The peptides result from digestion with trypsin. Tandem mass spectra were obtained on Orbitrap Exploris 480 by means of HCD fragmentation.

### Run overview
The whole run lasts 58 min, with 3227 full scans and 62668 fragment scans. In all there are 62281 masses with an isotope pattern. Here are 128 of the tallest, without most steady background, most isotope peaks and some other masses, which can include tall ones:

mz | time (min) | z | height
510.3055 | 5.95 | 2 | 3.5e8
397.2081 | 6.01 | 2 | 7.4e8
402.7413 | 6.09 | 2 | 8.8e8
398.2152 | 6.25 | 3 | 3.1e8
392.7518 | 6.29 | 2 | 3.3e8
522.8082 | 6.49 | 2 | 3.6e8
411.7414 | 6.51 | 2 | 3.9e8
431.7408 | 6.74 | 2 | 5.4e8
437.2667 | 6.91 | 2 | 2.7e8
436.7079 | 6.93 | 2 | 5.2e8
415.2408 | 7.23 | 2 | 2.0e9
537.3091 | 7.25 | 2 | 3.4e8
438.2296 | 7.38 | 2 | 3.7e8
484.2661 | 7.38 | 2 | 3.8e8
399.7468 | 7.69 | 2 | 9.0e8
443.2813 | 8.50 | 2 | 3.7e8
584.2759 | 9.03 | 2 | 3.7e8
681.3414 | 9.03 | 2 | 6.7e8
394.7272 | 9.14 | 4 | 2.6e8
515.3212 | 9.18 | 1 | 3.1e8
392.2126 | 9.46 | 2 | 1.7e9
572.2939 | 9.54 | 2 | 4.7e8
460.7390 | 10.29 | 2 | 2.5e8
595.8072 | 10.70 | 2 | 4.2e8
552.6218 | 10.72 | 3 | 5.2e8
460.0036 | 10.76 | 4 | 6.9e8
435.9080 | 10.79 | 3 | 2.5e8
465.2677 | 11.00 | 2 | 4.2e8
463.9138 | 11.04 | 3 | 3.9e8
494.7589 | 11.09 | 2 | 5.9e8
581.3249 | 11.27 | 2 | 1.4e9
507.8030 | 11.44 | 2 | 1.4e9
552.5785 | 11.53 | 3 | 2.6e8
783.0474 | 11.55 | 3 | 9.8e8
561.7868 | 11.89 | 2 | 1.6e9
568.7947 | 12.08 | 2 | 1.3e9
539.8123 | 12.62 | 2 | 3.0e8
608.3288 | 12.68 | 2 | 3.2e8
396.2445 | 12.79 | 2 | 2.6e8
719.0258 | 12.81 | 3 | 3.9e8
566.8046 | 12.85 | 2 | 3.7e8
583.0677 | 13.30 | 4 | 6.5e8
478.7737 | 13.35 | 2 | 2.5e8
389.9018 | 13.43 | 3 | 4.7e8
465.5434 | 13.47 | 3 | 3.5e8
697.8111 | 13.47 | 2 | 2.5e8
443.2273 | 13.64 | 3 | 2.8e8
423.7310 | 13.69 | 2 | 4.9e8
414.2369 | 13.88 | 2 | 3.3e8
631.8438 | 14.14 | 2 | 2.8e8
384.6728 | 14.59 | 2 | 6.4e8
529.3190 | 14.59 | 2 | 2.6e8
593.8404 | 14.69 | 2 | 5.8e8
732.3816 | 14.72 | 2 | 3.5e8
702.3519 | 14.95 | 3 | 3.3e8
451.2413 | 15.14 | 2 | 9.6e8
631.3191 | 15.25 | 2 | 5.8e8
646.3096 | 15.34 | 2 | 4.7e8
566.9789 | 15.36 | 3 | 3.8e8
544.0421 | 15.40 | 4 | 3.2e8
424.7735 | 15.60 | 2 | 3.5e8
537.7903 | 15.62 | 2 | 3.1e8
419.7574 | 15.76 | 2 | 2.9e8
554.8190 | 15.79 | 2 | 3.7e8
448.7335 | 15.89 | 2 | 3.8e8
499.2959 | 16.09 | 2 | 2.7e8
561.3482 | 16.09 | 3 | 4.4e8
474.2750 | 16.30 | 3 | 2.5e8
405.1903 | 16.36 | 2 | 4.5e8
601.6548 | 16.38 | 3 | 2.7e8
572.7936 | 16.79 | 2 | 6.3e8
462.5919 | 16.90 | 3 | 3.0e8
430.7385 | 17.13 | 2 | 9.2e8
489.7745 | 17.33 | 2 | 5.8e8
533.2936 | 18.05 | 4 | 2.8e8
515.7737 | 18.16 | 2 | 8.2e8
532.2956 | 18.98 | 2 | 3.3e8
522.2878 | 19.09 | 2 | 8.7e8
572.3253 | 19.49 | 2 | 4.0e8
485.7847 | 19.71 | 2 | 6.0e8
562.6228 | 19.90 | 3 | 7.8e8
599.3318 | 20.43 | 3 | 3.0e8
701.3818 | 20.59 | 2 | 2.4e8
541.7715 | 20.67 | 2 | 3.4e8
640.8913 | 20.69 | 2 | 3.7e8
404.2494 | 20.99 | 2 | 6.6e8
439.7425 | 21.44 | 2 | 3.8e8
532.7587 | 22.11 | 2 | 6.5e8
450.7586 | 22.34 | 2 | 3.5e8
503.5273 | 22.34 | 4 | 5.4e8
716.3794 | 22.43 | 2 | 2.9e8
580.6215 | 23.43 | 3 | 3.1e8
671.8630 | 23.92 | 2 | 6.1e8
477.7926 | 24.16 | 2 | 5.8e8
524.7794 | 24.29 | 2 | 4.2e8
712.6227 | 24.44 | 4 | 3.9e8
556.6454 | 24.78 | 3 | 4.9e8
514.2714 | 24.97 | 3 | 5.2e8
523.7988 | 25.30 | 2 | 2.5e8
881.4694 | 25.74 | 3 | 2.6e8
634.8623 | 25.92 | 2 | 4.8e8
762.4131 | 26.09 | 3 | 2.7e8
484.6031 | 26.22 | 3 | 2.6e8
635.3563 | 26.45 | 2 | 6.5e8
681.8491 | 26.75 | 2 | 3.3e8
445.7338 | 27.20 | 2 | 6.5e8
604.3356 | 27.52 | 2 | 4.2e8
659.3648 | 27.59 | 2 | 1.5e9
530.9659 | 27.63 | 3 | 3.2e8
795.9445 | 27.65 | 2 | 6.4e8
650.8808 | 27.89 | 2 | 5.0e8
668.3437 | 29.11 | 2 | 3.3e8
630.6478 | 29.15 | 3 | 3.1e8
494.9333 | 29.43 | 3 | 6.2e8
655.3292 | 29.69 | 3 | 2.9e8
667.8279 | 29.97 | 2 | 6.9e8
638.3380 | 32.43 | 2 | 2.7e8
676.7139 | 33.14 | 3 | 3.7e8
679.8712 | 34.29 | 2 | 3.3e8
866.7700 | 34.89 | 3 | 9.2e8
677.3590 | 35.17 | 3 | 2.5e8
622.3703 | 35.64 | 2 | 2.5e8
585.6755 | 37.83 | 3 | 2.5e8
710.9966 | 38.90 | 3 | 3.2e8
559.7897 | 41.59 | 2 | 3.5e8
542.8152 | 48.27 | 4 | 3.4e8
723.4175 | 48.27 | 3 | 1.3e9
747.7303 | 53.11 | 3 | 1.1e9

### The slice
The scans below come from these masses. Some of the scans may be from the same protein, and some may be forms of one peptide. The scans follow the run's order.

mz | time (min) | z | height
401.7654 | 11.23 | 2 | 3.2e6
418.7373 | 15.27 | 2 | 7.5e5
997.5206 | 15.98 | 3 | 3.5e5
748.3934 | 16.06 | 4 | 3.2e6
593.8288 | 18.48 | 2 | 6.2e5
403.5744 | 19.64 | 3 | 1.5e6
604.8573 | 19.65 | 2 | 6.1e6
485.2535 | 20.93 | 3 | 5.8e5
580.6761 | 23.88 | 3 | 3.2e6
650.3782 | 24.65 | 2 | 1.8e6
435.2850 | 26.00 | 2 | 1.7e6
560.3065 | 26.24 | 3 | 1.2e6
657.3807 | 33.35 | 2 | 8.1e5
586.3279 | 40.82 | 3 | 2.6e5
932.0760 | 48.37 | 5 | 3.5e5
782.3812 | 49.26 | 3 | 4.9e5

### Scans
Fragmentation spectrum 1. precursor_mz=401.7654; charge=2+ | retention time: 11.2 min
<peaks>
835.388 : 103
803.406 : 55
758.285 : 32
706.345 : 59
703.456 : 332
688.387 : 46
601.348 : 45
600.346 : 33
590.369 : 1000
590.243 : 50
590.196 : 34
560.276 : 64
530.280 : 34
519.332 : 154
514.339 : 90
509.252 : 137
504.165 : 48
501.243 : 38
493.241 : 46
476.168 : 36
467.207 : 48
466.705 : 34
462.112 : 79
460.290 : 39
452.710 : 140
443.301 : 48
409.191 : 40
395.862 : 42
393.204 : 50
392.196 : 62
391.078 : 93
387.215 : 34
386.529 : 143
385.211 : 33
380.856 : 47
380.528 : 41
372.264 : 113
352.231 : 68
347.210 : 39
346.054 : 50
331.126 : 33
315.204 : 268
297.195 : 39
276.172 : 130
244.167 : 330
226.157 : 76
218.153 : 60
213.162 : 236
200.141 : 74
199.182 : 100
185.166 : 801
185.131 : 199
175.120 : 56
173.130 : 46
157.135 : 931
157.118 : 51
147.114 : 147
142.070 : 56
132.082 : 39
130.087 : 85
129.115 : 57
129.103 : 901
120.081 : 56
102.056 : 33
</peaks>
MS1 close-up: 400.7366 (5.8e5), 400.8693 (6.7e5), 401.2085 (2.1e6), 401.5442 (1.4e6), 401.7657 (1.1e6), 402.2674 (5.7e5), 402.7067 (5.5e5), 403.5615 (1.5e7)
Proposed sequence: VLAFKPK
Confidence in the match: 98%
Source protein: Uncharacterized protein (C3Y92_18780, A0A4P6HSQ7, Solidesulfovibrio carbinolicus)
Assignments:
* 147.114 = y1
* 244.167 = y2
* 372.264 = y3
* 519.332 = y4
* 590.369 = y5
* 703.456 = y6
* 352.231 = y6^2
* 213.162 = b2
* 129.103 = y1-H2O
* 130.087 = y1-NH3
* 226.157 = y2-H2O
* 185.166 = a2
* 347.210 = internal AFK
* 120.081 = imm. F

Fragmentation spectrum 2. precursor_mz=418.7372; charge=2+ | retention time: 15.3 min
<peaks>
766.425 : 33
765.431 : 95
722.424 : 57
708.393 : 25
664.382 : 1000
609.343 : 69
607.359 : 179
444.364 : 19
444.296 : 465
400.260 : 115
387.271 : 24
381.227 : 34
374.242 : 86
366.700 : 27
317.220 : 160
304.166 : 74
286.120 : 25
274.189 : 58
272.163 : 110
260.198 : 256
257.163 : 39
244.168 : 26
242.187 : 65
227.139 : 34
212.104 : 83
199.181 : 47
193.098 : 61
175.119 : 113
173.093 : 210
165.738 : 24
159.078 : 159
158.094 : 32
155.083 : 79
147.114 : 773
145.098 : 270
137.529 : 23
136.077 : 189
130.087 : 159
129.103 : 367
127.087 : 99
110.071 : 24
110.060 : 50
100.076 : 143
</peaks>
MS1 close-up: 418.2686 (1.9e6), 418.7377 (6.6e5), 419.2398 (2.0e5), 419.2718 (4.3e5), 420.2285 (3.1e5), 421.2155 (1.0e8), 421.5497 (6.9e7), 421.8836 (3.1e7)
Proposed sequence: ATGYGLVR
Confidence in the match: 99%
Source protein: Crossover junction endodeoxyribonuclease RuvC (ruvC, A0A4P6HVA8, Solidesulfovibrio carbinolicus)
Assignments:
* 175.119 = y1
* 274.189 = y2
* 387.271 = y3
* 444.296 = y4
* 607.359 = y5
* 664.382 = y6
* 765.431 = y7
* 173.093 = b2
* 158.094 = y1-NH3
* 257.163 = y2-NH3
* 155.083 = b2-H2O
* 212.104 = b3-H2O
* 145.098 = a2
* 159.078 = internal TG
* 136.077 = imm. Y

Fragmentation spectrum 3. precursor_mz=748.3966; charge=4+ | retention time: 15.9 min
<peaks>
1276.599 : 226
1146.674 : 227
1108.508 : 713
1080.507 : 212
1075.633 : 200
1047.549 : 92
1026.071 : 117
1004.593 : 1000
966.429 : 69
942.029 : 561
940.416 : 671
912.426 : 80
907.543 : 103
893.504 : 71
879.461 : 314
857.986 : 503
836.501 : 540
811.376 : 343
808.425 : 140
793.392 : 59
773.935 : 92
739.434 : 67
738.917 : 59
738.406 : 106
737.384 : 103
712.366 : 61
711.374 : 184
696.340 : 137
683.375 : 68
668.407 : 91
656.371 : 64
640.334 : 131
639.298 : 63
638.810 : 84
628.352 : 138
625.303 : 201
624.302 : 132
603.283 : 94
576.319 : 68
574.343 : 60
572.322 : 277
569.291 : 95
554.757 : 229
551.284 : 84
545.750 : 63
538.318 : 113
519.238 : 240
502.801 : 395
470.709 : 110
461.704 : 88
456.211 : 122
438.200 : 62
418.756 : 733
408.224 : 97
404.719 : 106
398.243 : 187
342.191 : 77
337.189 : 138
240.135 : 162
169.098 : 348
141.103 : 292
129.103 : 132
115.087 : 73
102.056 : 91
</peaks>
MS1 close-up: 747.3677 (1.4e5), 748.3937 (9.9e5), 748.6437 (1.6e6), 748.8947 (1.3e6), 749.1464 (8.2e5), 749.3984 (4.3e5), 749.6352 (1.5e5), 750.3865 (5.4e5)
Proposed sequence: GRQPGEADEPAPAPAATDIAAPAPAAAKPGPK
Confidence in the match: 99%
Source protein: Uncharacterized protein (C3Y92_18780, A0A4P6HSQ7, Solidesulfovibrio carbinolicus)
Assignments:
* 398.243 = y4
* 668.407 = y7
* 836.501 = y9
* 418.756 = y9^2
* 907.543 = y10
* 1004.593 = y11
* 502.801 = y11^2
* 1075.633 = y12
* 538.318 = y12^2
* 1146.674 = y13
* 738.406 = y16^2
* 773.935 = y17^2
* 857.986 = y19^2
* 572.322 = y19^3
* 893.504 = y20^2
* 942.029 = y21^2
* 628.352 = y21^3
* 1026.071 = y23^2
* 342.191 = b3
* 625.303 = b6
* 696.340 = b7
* 811.376 = b8
* 940.416 = b9
* 470.709 = b9^2
* 519.238 = b10^2
* 1108.508 = b11
* 554.757 = b11^2
* 603.283 = b12^2
* 1276.599 = b13
* 638.810 = b13^2
* 129.103 = y1-H2O
* 461.704 = b9-H2O^2
* 545.750 = b11-H2O^2
* 912.426 = a9
* 1080.507 = a11
* 141.103 = internal PA-CO
* 169.098 = internal PA
* 240.135 = internal APA
* 337.189 = internal PAPA
* 408.224 = internal PAPAA
* 456.211 = internal PAATD
* 102.056 = imm. E

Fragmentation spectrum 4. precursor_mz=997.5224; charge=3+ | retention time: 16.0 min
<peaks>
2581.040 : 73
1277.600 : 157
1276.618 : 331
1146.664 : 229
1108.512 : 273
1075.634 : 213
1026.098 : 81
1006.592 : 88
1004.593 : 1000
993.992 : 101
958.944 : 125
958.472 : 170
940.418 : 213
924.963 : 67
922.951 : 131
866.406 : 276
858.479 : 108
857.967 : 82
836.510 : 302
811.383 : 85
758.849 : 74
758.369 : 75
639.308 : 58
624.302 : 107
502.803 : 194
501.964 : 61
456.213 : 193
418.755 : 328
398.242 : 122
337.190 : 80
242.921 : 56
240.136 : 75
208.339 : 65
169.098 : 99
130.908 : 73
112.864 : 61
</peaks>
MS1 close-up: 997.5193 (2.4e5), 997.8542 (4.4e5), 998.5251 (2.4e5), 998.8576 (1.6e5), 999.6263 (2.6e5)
Same neutral mass as scan 3, in a different charge state and at about the same time. Shared peaks include that scan's b13, y4, y9, y9^2, y11, y11^2, y12 and y13.
Proposed sequence: GRQPGEADEPAPAPAATDIAAPAPAAAKPGPK
Confidence in the match: 90%
Source protein: Uncharacterized protein (C3Y92_18780, A0A4P6HSQ7, Solidesulfovibrio carbinolicus)
Assignments:
* 398.242 = y4
* 836.510 = y9
* 418.755 = y9^2
* 1004.593 = y11
* 502.803 = y11^2
* 1075.634 = y12
* 1146.664 = y13
* 811.383 = b8
* 940.418 = b9
* 1108.512 = b11
* 1276.618 = b13
* 758.369 = b16^2
* 866.406 = b18^2
* 922.951 = b19^2
* 958.472 = b20^2
* 993.992 = b21^2
* 169.098 = internal PA
* 240.136 = internal APA
* 337.190 = internal PAPA
* 456.213 = internal PAATD

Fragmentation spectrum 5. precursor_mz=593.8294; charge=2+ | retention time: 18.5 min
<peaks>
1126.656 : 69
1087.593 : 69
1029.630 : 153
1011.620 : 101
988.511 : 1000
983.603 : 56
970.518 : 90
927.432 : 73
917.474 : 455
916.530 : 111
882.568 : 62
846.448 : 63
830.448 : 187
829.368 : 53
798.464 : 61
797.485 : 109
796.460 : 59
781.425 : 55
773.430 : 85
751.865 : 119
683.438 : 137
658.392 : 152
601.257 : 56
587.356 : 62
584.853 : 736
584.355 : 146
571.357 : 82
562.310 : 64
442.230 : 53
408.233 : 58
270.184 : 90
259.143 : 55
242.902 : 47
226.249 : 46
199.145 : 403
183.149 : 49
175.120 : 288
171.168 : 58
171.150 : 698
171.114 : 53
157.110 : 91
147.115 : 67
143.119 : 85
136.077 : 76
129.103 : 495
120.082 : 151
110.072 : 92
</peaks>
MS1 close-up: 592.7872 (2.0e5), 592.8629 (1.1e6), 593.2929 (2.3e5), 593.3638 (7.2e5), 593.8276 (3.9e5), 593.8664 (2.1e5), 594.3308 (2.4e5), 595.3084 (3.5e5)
Proposed sequence: VVASGDAEALVR
Confidence in the match: 99%
Source protein: Holliday junction branch migration complex subunit RuvA (ruvA, A0A4P6HIH5, Solidesulfovibrio carbinolicus)
Assignments:
* 175.120 = y1
* 587.356 = y5
* 658.392 = y6
* 773.430 = y7
* 830.448 = y8
* 917.474 = y9
* 988.511 = y10
* 1087.593 = y11
* 199.145 = b2
* 270.184 = b3
* 157.110 = y1-H2O
* 171.150 = a2
* 143.119 = internal VA-CO
* 171.114 = internal VA

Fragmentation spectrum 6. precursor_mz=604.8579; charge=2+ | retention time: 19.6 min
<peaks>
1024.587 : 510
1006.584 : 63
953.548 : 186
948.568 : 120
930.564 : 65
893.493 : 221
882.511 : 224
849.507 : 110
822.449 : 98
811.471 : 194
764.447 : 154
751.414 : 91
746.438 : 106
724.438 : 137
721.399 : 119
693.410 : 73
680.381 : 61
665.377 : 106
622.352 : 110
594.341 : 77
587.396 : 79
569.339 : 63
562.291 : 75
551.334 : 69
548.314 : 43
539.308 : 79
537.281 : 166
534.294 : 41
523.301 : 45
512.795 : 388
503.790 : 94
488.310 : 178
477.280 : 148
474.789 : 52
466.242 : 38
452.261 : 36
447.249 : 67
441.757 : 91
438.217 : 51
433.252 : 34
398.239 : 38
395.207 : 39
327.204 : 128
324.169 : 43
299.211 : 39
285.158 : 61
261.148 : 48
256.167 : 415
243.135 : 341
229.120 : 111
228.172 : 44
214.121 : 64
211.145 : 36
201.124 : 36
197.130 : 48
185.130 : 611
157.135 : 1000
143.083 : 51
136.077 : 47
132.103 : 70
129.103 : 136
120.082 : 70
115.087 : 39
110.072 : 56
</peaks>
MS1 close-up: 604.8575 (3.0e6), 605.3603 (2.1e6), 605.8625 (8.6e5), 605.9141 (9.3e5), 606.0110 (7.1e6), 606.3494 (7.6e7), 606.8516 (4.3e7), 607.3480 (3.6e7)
Proposed sequence: AIAAASHVKVEL
Confidence in the match: 99%
Source protein: Formate-dependent phosphoribosylglycinamide formyltransferase (purT, A0A4P6HHF1, Solidesulfovibrio carbinolicus)
Assignments:
* 132.103 = y1
* 261.148 = y2
* 488.310 = y4
* 724.438 = y6
* 811.471 = y7
* 882.511 = y8
* 441.757 = y8^2
* 953.548 = y9
* 477.280 = y9^2
* 1024.587 = y10
* 512.795 = y10^2
* 569.339 = y11^2
* 185.130 = b2
* 256.167 = b3
* 327.204 = b4
* 398.239 = b5
* 721.399 = b8
* 849.507 = b9
* 948.568 = b10
* 474.789 = b10^2
* 539.308 = b11^2
* 243.135 = y2-H2O
* 1006.584 = y10-H2O
* 503.790 = y10-H2O^2
* 930.564 = b10-H2O
* 157.135 = a2
* 228.172 = a3
* 299.211 = a4
* 693.410 = a8
* 115.087 = internal AA-CO
* 143.083 = internal AA
* 201.124 = internal VE-CO
* 214.121 = internal AAA
* 229.120 = internal VE
* 324.169 = internal SHV
* 395.207 = internal ASHV
* 452.261 = internal SHVK
* 110.072 = imm. H

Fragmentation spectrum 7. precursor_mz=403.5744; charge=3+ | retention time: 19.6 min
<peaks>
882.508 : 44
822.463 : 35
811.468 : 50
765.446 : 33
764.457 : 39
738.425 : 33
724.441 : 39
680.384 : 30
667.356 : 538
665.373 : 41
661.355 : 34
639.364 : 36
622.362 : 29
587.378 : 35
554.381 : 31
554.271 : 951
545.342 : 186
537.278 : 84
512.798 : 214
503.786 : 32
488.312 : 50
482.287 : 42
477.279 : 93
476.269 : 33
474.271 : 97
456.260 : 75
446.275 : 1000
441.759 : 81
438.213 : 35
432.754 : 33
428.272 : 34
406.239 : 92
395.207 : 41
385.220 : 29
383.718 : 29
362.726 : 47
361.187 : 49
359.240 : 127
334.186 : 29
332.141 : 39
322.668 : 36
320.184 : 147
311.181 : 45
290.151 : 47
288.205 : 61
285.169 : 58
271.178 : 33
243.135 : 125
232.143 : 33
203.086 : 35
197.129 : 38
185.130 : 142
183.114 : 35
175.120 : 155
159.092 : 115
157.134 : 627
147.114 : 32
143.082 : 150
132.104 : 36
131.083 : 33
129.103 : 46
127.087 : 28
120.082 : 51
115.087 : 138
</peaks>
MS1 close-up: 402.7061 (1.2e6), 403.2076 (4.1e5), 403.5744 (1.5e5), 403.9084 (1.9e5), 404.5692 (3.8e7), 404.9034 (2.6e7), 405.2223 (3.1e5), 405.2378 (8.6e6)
Same neutral mass as scan 6, in a different charge state and at about the same time. Shared peaks include that scan's y1, y4, y6, y7, y8, y8^2, y9^2 and y10^2.
Proposed sequence: AIAAASHVKVEL
Confidence in the match: 99%
Source protein: Formate-dependent phosphoribosylglycinamide formyltransferase (purT, A0A4P6HHF1, Solidesulfovibrio carbinolicus)
Assignments:
* 132.104 = y1
* 488.312 = y4
* 587.378 = y5
* 724.441 = y6
* 362.726 = y6^2
* 811.468 = y7
* 406.239 = y7^2
* 882.508 = y8
* 441.759 = y8^2
* 477.279 = y9^2
* 512.798 = y10^2
* 185.130 = b2
* 243.135 = y2-H2O
* 432.754 = y8-H2O^2
* 503.786 = y10-H2O^2
* 157.134 = a2
* 395.207 = internal ASHV
Probable second peptide in the scan: GARPGDLVSAIR, charge 3, m/z 404.57; its peaks: y1 175.120, b3 285.169, y2 288.205, y4 446.275, y5 545.342, b6 554.271, b7 667.356

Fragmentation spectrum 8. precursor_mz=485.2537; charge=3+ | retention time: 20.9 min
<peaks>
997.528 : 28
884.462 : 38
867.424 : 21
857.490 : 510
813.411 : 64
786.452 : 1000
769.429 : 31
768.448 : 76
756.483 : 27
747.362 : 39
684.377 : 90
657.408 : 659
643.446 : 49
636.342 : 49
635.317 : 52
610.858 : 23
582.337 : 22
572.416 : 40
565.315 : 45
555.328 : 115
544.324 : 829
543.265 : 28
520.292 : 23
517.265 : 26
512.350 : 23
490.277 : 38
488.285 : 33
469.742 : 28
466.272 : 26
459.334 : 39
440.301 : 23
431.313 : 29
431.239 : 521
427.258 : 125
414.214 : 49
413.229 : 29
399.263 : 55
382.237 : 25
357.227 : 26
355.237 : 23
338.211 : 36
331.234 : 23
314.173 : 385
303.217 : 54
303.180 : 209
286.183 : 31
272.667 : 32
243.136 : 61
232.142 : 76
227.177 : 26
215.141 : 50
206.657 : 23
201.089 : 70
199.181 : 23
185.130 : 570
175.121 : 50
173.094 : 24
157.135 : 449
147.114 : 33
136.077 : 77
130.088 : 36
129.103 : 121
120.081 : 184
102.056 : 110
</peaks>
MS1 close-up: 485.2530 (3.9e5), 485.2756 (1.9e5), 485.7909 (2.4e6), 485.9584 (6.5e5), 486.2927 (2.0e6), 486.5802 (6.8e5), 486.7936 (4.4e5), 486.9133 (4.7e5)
Proposed sequence: WREAFGAAFDKR
Confidence in the match: 60%
Source protein: Alcohol dehydrogenase (C3Y92_01940, A0A4P6HGJ9, Solidesulfovibrio carbinolicus), if the peptide is right
Assignments:
* 175.121 = y1
* 303.217 = y2
* 565.315 = y4
* 636.342 = y5
* 543.265 = b4
* 747.362 = b6
* 102.056 = imm. E
* 120.081 = imm. F
Probable second peptide in the scan: LAELLQAGR, charge 2, m/z 485.79; its peaks: b2 185.130, y2 232.142, y3 303.180, b3 314.173, b4 427.258, y4 431.239, y5 544.324, y6 657.408, y7 786.452, y8 857.490

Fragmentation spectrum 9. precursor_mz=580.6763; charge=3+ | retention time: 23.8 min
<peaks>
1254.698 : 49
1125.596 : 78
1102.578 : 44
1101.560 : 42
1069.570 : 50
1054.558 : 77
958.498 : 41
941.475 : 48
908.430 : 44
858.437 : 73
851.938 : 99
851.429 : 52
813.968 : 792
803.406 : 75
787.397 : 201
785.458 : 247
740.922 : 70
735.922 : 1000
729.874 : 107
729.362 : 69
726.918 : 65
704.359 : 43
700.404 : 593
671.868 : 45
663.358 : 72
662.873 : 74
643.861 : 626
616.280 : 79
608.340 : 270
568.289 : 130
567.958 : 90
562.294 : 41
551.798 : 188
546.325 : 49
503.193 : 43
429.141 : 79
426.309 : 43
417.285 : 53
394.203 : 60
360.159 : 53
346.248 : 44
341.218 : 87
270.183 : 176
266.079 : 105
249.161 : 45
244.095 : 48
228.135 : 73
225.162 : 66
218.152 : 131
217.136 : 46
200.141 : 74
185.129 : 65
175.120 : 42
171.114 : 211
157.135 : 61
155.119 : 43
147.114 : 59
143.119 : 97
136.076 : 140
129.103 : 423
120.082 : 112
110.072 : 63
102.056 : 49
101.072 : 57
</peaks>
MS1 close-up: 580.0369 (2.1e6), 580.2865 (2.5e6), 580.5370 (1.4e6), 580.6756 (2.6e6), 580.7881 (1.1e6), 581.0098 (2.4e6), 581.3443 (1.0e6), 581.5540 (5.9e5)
Proposed sequence: LGVALALGRDVEEAKAK
Confidence in the match: 99%
Source protein: Formate-dependent phosphoribosylglycinamide formyltransferase (purT, A0A4P6HHF1, Solidesulfovibrio carbinolicus)
Assignments:
* 147.114 = y1
* 218.152 = y2
* 346.248 = y3
* 417.285 = y4
* 546.325 = y5
* 551.798 = y10^2
* 608.340 = y11^2
* 643.861 = y12^2
* 700.404 = y13^2
* 735.922 = y14^2
* 785.458 = y15^2
* 813.968 = y16^2
* 171.114 = b2
* 270.183 = b3
* 341.218 = b4
* 129.103 = y1-H2O
* 200.141 = y2-H2O
* 726.918 = y14-H2O^2
* 143.119 = a2
* 157.135 = internal AL-CO
* 185.129 = internal AL
* 228.135 = internal GVA
* 102.056 = imm. E

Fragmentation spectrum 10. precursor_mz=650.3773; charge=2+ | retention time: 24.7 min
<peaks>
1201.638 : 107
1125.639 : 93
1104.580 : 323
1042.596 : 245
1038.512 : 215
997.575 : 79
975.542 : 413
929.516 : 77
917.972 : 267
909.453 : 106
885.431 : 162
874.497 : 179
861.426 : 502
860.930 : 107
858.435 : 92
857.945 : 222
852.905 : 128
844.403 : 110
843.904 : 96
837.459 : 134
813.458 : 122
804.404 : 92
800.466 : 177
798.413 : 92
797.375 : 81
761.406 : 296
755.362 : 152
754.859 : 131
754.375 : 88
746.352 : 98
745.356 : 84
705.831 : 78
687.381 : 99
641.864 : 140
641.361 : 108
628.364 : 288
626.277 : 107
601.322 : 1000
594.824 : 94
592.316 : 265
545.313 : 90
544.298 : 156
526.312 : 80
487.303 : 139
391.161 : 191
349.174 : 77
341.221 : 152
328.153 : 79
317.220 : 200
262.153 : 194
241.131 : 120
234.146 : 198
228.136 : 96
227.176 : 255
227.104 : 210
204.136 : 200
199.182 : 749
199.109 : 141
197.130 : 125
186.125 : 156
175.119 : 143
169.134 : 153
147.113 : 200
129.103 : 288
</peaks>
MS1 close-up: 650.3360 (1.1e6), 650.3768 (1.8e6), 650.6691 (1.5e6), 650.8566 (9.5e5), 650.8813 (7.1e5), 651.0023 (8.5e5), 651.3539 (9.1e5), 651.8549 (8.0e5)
Proposed sequence: TRLELAEALGAR
Confidence in the match: 90%
Source protein: Alcohol dehydrogenase (C3Y92_01940, A0A4P6HGJ9, Solidesulfovibrio carbinolicus)
Assignments:
* 175.119 = y1
* 487.303 = y5
* 687.381 = y7
* 800.466 = y8
* 929.516 = y9
* 1042.596 = y10
* 813.458 = b7
* 997.575 = b9
* 1125.639 = b11
* 241.131 = b2-NH3
* 641.361 = precursor-H2O^2
* 641.864 = precursor-NH3^2

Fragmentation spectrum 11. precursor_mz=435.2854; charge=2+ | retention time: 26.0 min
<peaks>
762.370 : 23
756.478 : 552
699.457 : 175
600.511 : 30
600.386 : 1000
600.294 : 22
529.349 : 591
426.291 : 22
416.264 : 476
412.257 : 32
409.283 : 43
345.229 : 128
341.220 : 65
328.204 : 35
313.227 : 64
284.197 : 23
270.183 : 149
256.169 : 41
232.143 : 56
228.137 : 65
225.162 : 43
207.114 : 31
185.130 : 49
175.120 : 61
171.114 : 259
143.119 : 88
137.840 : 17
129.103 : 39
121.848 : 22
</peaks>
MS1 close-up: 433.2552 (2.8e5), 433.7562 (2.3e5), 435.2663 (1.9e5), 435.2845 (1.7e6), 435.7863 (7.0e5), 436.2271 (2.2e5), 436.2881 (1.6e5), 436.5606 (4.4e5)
Compared with scan 9, the neutral mass is about 870.45 Da lighter. The peaks in common include scan 9's b2, b3 and b4.
Proposed sequence: LGVALALGR
Confidence in the match: 99%
Source protein: Formate-dependent phosphoribosylglycinamide formyltransferase (purT, A0A4P6HHF1, Solidesulfovibrio carbinolicus)
Assignments:
* 175.120 = y1
* 232.143 = y2
* 345.229 = y3
* 416.264 = y4
* 529.349 = y5
* 600.386 = y6
* 699.457 = y7
* 756.478 = y8
* 171.114 = b2
* 270.183 = b3
* 341.220 = b4
* 328.204 = y3-NH3
* 143.119 = a2
* 313.227 = a4
* 185.130 = internal AL
* 228.137 = internal GVA
* 256.169 = internal ALA
* 284.197 = internal VAL

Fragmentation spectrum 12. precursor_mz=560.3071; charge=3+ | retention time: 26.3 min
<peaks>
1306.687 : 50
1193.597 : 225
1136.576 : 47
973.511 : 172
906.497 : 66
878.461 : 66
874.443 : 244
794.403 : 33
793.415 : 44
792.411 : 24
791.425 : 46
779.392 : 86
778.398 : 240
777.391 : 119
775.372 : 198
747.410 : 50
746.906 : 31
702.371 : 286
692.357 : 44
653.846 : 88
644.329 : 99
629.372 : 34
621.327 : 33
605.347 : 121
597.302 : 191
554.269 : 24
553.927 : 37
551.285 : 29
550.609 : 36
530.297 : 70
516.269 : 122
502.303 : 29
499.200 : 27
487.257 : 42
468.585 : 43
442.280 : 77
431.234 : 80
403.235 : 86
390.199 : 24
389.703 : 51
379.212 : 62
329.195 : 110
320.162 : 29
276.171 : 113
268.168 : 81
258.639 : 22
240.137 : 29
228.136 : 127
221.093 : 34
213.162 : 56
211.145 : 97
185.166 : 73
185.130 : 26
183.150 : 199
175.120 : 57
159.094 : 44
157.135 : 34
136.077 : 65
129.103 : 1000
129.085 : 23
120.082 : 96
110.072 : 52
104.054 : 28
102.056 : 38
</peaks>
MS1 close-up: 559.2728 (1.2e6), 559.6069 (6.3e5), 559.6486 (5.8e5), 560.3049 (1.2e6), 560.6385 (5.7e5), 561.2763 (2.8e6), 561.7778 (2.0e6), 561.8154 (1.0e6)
Proposed sequence: FKPLGYVVMQHGFR
Confidence in the match: 99%
Source protein: Chromosome partitioning protein (C3Y92_17835, A0A4P6HQE5, Solidesulfovibrio carbinolicus)
Assignments:
* 175.120 = y1
* 379.212 = y3
* 516.269 = y4
* 258.639 = y4^2
* 644.329 = y5
* 775.372 = y6
* 874.443 = y7
* 973.511 = y8
* 487.257 = y8^2
* 1136.576 = y9
* 1193.597 = y10
* 597.302 = y10^2
* 1306.687 = y11
* 653.846 = y11^2
* 702.371 = y12^2
* 468.585 = y12^3
* 276.171 = b2
* 403.235 = b7^2
* 268.168 = internal PLG
* 320.162 = internal GYV
* 431.234 = internal PLGY
* 530.297 = internal PLGYV
* 629.372 = internal PLGYVV
* 104.054 = imm. M
* 110.072 = imm. H
* 120.082 = imm. F
* 136.077 = imm. Y
Probable second peptide in the scan: ENSWYLPGR, charge 2, m/z 561.28; its peaks: y3 329.195, y4 442.280, y5 605.347, y6 791.425, y7 878.461

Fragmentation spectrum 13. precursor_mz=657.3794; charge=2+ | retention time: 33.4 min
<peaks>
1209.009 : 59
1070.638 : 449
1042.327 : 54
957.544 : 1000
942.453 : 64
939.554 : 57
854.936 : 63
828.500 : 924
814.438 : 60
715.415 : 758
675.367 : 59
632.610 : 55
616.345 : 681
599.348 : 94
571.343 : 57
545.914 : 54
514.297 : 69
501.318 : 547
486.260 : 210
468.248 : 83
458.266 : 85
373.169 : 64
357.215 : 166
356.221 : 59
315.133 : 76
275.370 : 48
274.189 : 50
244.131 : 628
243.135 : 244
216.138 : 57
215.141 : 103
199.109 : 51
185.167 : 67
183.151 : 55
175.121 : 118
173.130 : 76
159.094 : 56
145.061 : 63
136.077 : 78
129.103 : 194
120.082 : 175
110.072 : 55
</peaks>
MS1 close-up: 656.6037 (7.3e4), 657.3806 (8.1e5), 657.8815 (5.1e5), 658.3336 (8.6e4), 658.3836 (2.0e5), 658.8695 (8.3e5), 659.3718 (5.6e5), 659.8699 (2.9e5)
Proposed sequence: SGVLELVDAGVVR
Confidence in the match: 99%
Source protein: Crossover junction endodeoxyribonuclease RuvC (ruvC, A0A4P6HVA8, Solidesulfovibrio carbinolicus)
Assignments:
* 175.121 = y1
* 274.189 = y2
* 501.318 = y5
* 616.345 = y6
* 715.415 = y7
* 828.500 = y8
* 957.544 = y9
* 1070.638 = y10
* 145.061 = b2
* 244.131 = b3
* 357.215 = b4
* 486.260 = b5
* 599.348 = b6
* 468.248 = b5-H2O
* 216.138 = a3
* 458.266 = a5
* 215.141 = internal LE-CO
* 243.135 = internal LE
* 356.221 = internal LEL

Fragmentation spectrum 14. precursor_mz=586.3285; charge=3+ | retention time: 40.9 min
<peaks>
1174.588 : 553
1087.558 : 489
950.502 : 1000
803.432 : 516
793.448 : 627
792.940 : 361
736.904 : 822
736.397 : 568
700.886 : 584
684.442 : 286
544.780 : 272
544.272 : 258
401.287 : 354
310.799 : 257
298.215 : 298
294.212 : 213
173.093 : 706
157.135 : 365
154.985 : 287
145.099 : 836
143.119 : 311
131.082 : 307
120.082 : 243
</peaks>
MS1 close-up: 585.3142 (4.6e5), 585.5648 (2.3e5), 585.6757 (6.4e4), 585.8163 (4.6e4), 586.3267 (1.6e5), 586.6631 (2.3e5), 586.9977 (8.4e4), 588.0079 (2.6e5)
Proposed sequence: TALAILSHFTADDLLR
Confidence in the match: 99%
Source protein: Holliday junction branch migration complex subunit RuvA (ruvA, A0A4P6HIH5, Solidesulfovibrio carbinolicus)
Assignments:
* 401.287 = y3
* 803.432 = y7
* 950.502 = y8
* 1087.558 = y9
* 544.272 = y9^2
* 1174.588 = y10
* 700.886 = y12^2
* 736.397 = y13^2
* 792.940 = y14^2
* 173.093 = b2
* 145.099 = a2
* 298.215 = internal LAI
* 120.082 = imm. F
* 736.904 = y13^2 isotope
* 793.448 = y14^2 isotope

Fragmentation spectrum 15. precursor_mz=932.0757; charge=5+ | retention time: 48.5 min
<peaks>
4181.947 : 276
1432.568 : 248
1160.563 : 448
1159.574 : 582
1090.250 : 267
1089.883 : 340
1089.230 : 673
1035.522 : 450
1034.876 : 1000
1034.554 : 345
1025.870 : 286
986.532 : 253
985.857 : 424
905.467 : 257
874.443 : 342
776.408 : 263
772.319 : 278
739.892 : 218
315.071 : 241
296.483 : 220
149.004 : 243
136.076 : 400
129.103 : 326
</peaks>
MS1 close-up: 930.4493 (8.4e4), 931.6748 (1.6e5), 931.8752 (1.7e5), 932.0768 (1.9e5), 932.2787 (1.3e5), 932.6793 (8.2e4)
Proposed sequence: none found

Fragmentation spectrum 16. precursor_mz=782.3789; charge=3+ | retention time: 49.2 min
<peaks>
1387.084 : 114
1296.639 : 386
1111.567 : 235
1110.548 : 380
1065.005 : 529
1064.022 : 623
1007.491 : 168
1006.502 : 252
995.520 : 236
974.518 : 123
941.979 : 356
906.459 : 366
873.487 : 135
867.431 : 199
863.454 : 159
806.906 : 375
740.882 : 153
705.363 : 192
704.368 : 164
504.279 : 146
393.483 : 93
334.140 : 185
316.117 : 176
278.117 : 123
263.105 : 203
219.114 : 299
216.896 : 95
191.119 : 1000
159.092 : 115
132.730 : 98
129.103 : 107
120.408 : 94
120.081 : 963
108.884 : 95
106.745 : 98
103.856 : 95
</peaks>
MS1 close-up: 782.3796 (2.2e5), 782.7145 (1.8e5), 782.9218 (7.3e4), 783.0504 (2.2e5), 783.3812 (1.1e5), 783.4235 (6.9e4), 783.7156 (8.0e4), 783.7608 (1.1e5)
Proposed sequence: AFDEASIMALWDKYAETVER
Confidence in the match: 99%
Source protein: Uncharacterized protein (C3Y92_18780, A0A4P6HSQ7, Solidesulfovibrio carbinolicus)
Assignments:
* 504.279 = y4
* 704.368 = y6
* 867.431 = y7
* 995.520 = y8
* 1110.548 = y9
* 1296.639 = y10
* 705.363 = y11^2
* 740.882 = y12^2
* 906.459 = y15^2
* 941.979 = y16^2
* 1006.502 = y17^2
* 1064.022 = y18^2
* 219.114 = b2
* 334.140 = b3
* 191.119 = a2
* 263.105 = internal FD
* 316.117 = internal DEA
* 120.081 = imm. F
* 159.092 = imm. W

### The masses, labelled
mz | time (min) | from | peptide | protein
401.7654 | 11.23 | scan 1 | VLAFKPK | Uncharacterized protein (A0A4P6HSQ7)
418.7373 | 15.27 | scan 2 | ATGYGLVR | ruvC
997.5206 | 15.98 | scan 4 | GRQPGEADEPAPAPAATDIAAPAPAAAKPGPK | Uncharacterized protein (A0A4P6HSQ7)
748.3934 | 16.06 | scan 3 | GRQPGEADEPAPAPAATDIAAPAPAAAKPGPK | Uncharacterized protein (A0A4P6HSQ7)
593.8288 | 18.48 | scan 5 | VVASGDAEALVR | ruvA
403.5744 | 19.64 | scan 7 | AIAAASHVKVEL | purT
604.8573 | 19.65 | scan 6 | AIAAASHVKVEL | purT
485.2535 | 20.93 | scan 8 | WREAFGAAFDKR (uncertain) | Alcohol dehydrogenase (A0A4P6HGJ9), if the peptide is right
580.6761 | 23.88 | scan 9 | LGVALALGRDVEEAKAK | purT
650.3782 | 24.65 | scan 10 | TRLELAEALGAR | Alcohol dehydrogenase (A0A4P6HGJ9)
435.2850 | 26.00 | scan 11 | LGVALALGR | purT
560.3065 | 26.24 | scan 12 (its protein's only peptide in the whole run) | FKPLGYVVMQHGFR | Chromosome partitioning protein (A0A4P6HQE5) (rests on one peptide)
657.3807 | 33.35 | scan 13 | SGVLELVDAGVVR | ruvC
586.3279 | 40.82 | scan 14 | TALAILSHFTADDLLR | ruvA
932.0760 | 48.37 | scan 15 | unlabelled | -
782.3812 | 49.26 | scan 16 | AFDEASIMALWDKYAETVER | Uncharacterized protein (A0A4P6HSQ7)

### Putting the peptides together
- Scans 1, 3, 4 and 16: 3 peptides of Uncharacterized protein (C3Y92_18780, A0A4P6HSQ7, Solidesulfovibrio carbinolicus). These scans cover residues 14-33, 67-98 and 103-109 of its 114 residues.
- Scans 2 and 13: 2 peptides of Crossover junction endodeoxyribonuclease RuvC (ruvC, A0A4P6HVA8, Solidesulfovibrio carbinolicus). These scans cover residues 18-25 and 28-40 of its 169 residues.
- Scans 5 and 14: 2 peptides of Holliday junction branch migration complex subunit RuvA (ruvA, A0A4P6HIH5, Solidesulfovibrio carbinolicus). These scans cover residues 86-113 of its 203 residues.
- Scans 6, 7, 9 and 11: 3 peptides of Formate-dependent phosphoribosylglycinamide formyltransferase (purT, A0A4P6HHF1, Solidesulfovibrio carbinolicus). These scans cover residues 365-393 of its 393 residues.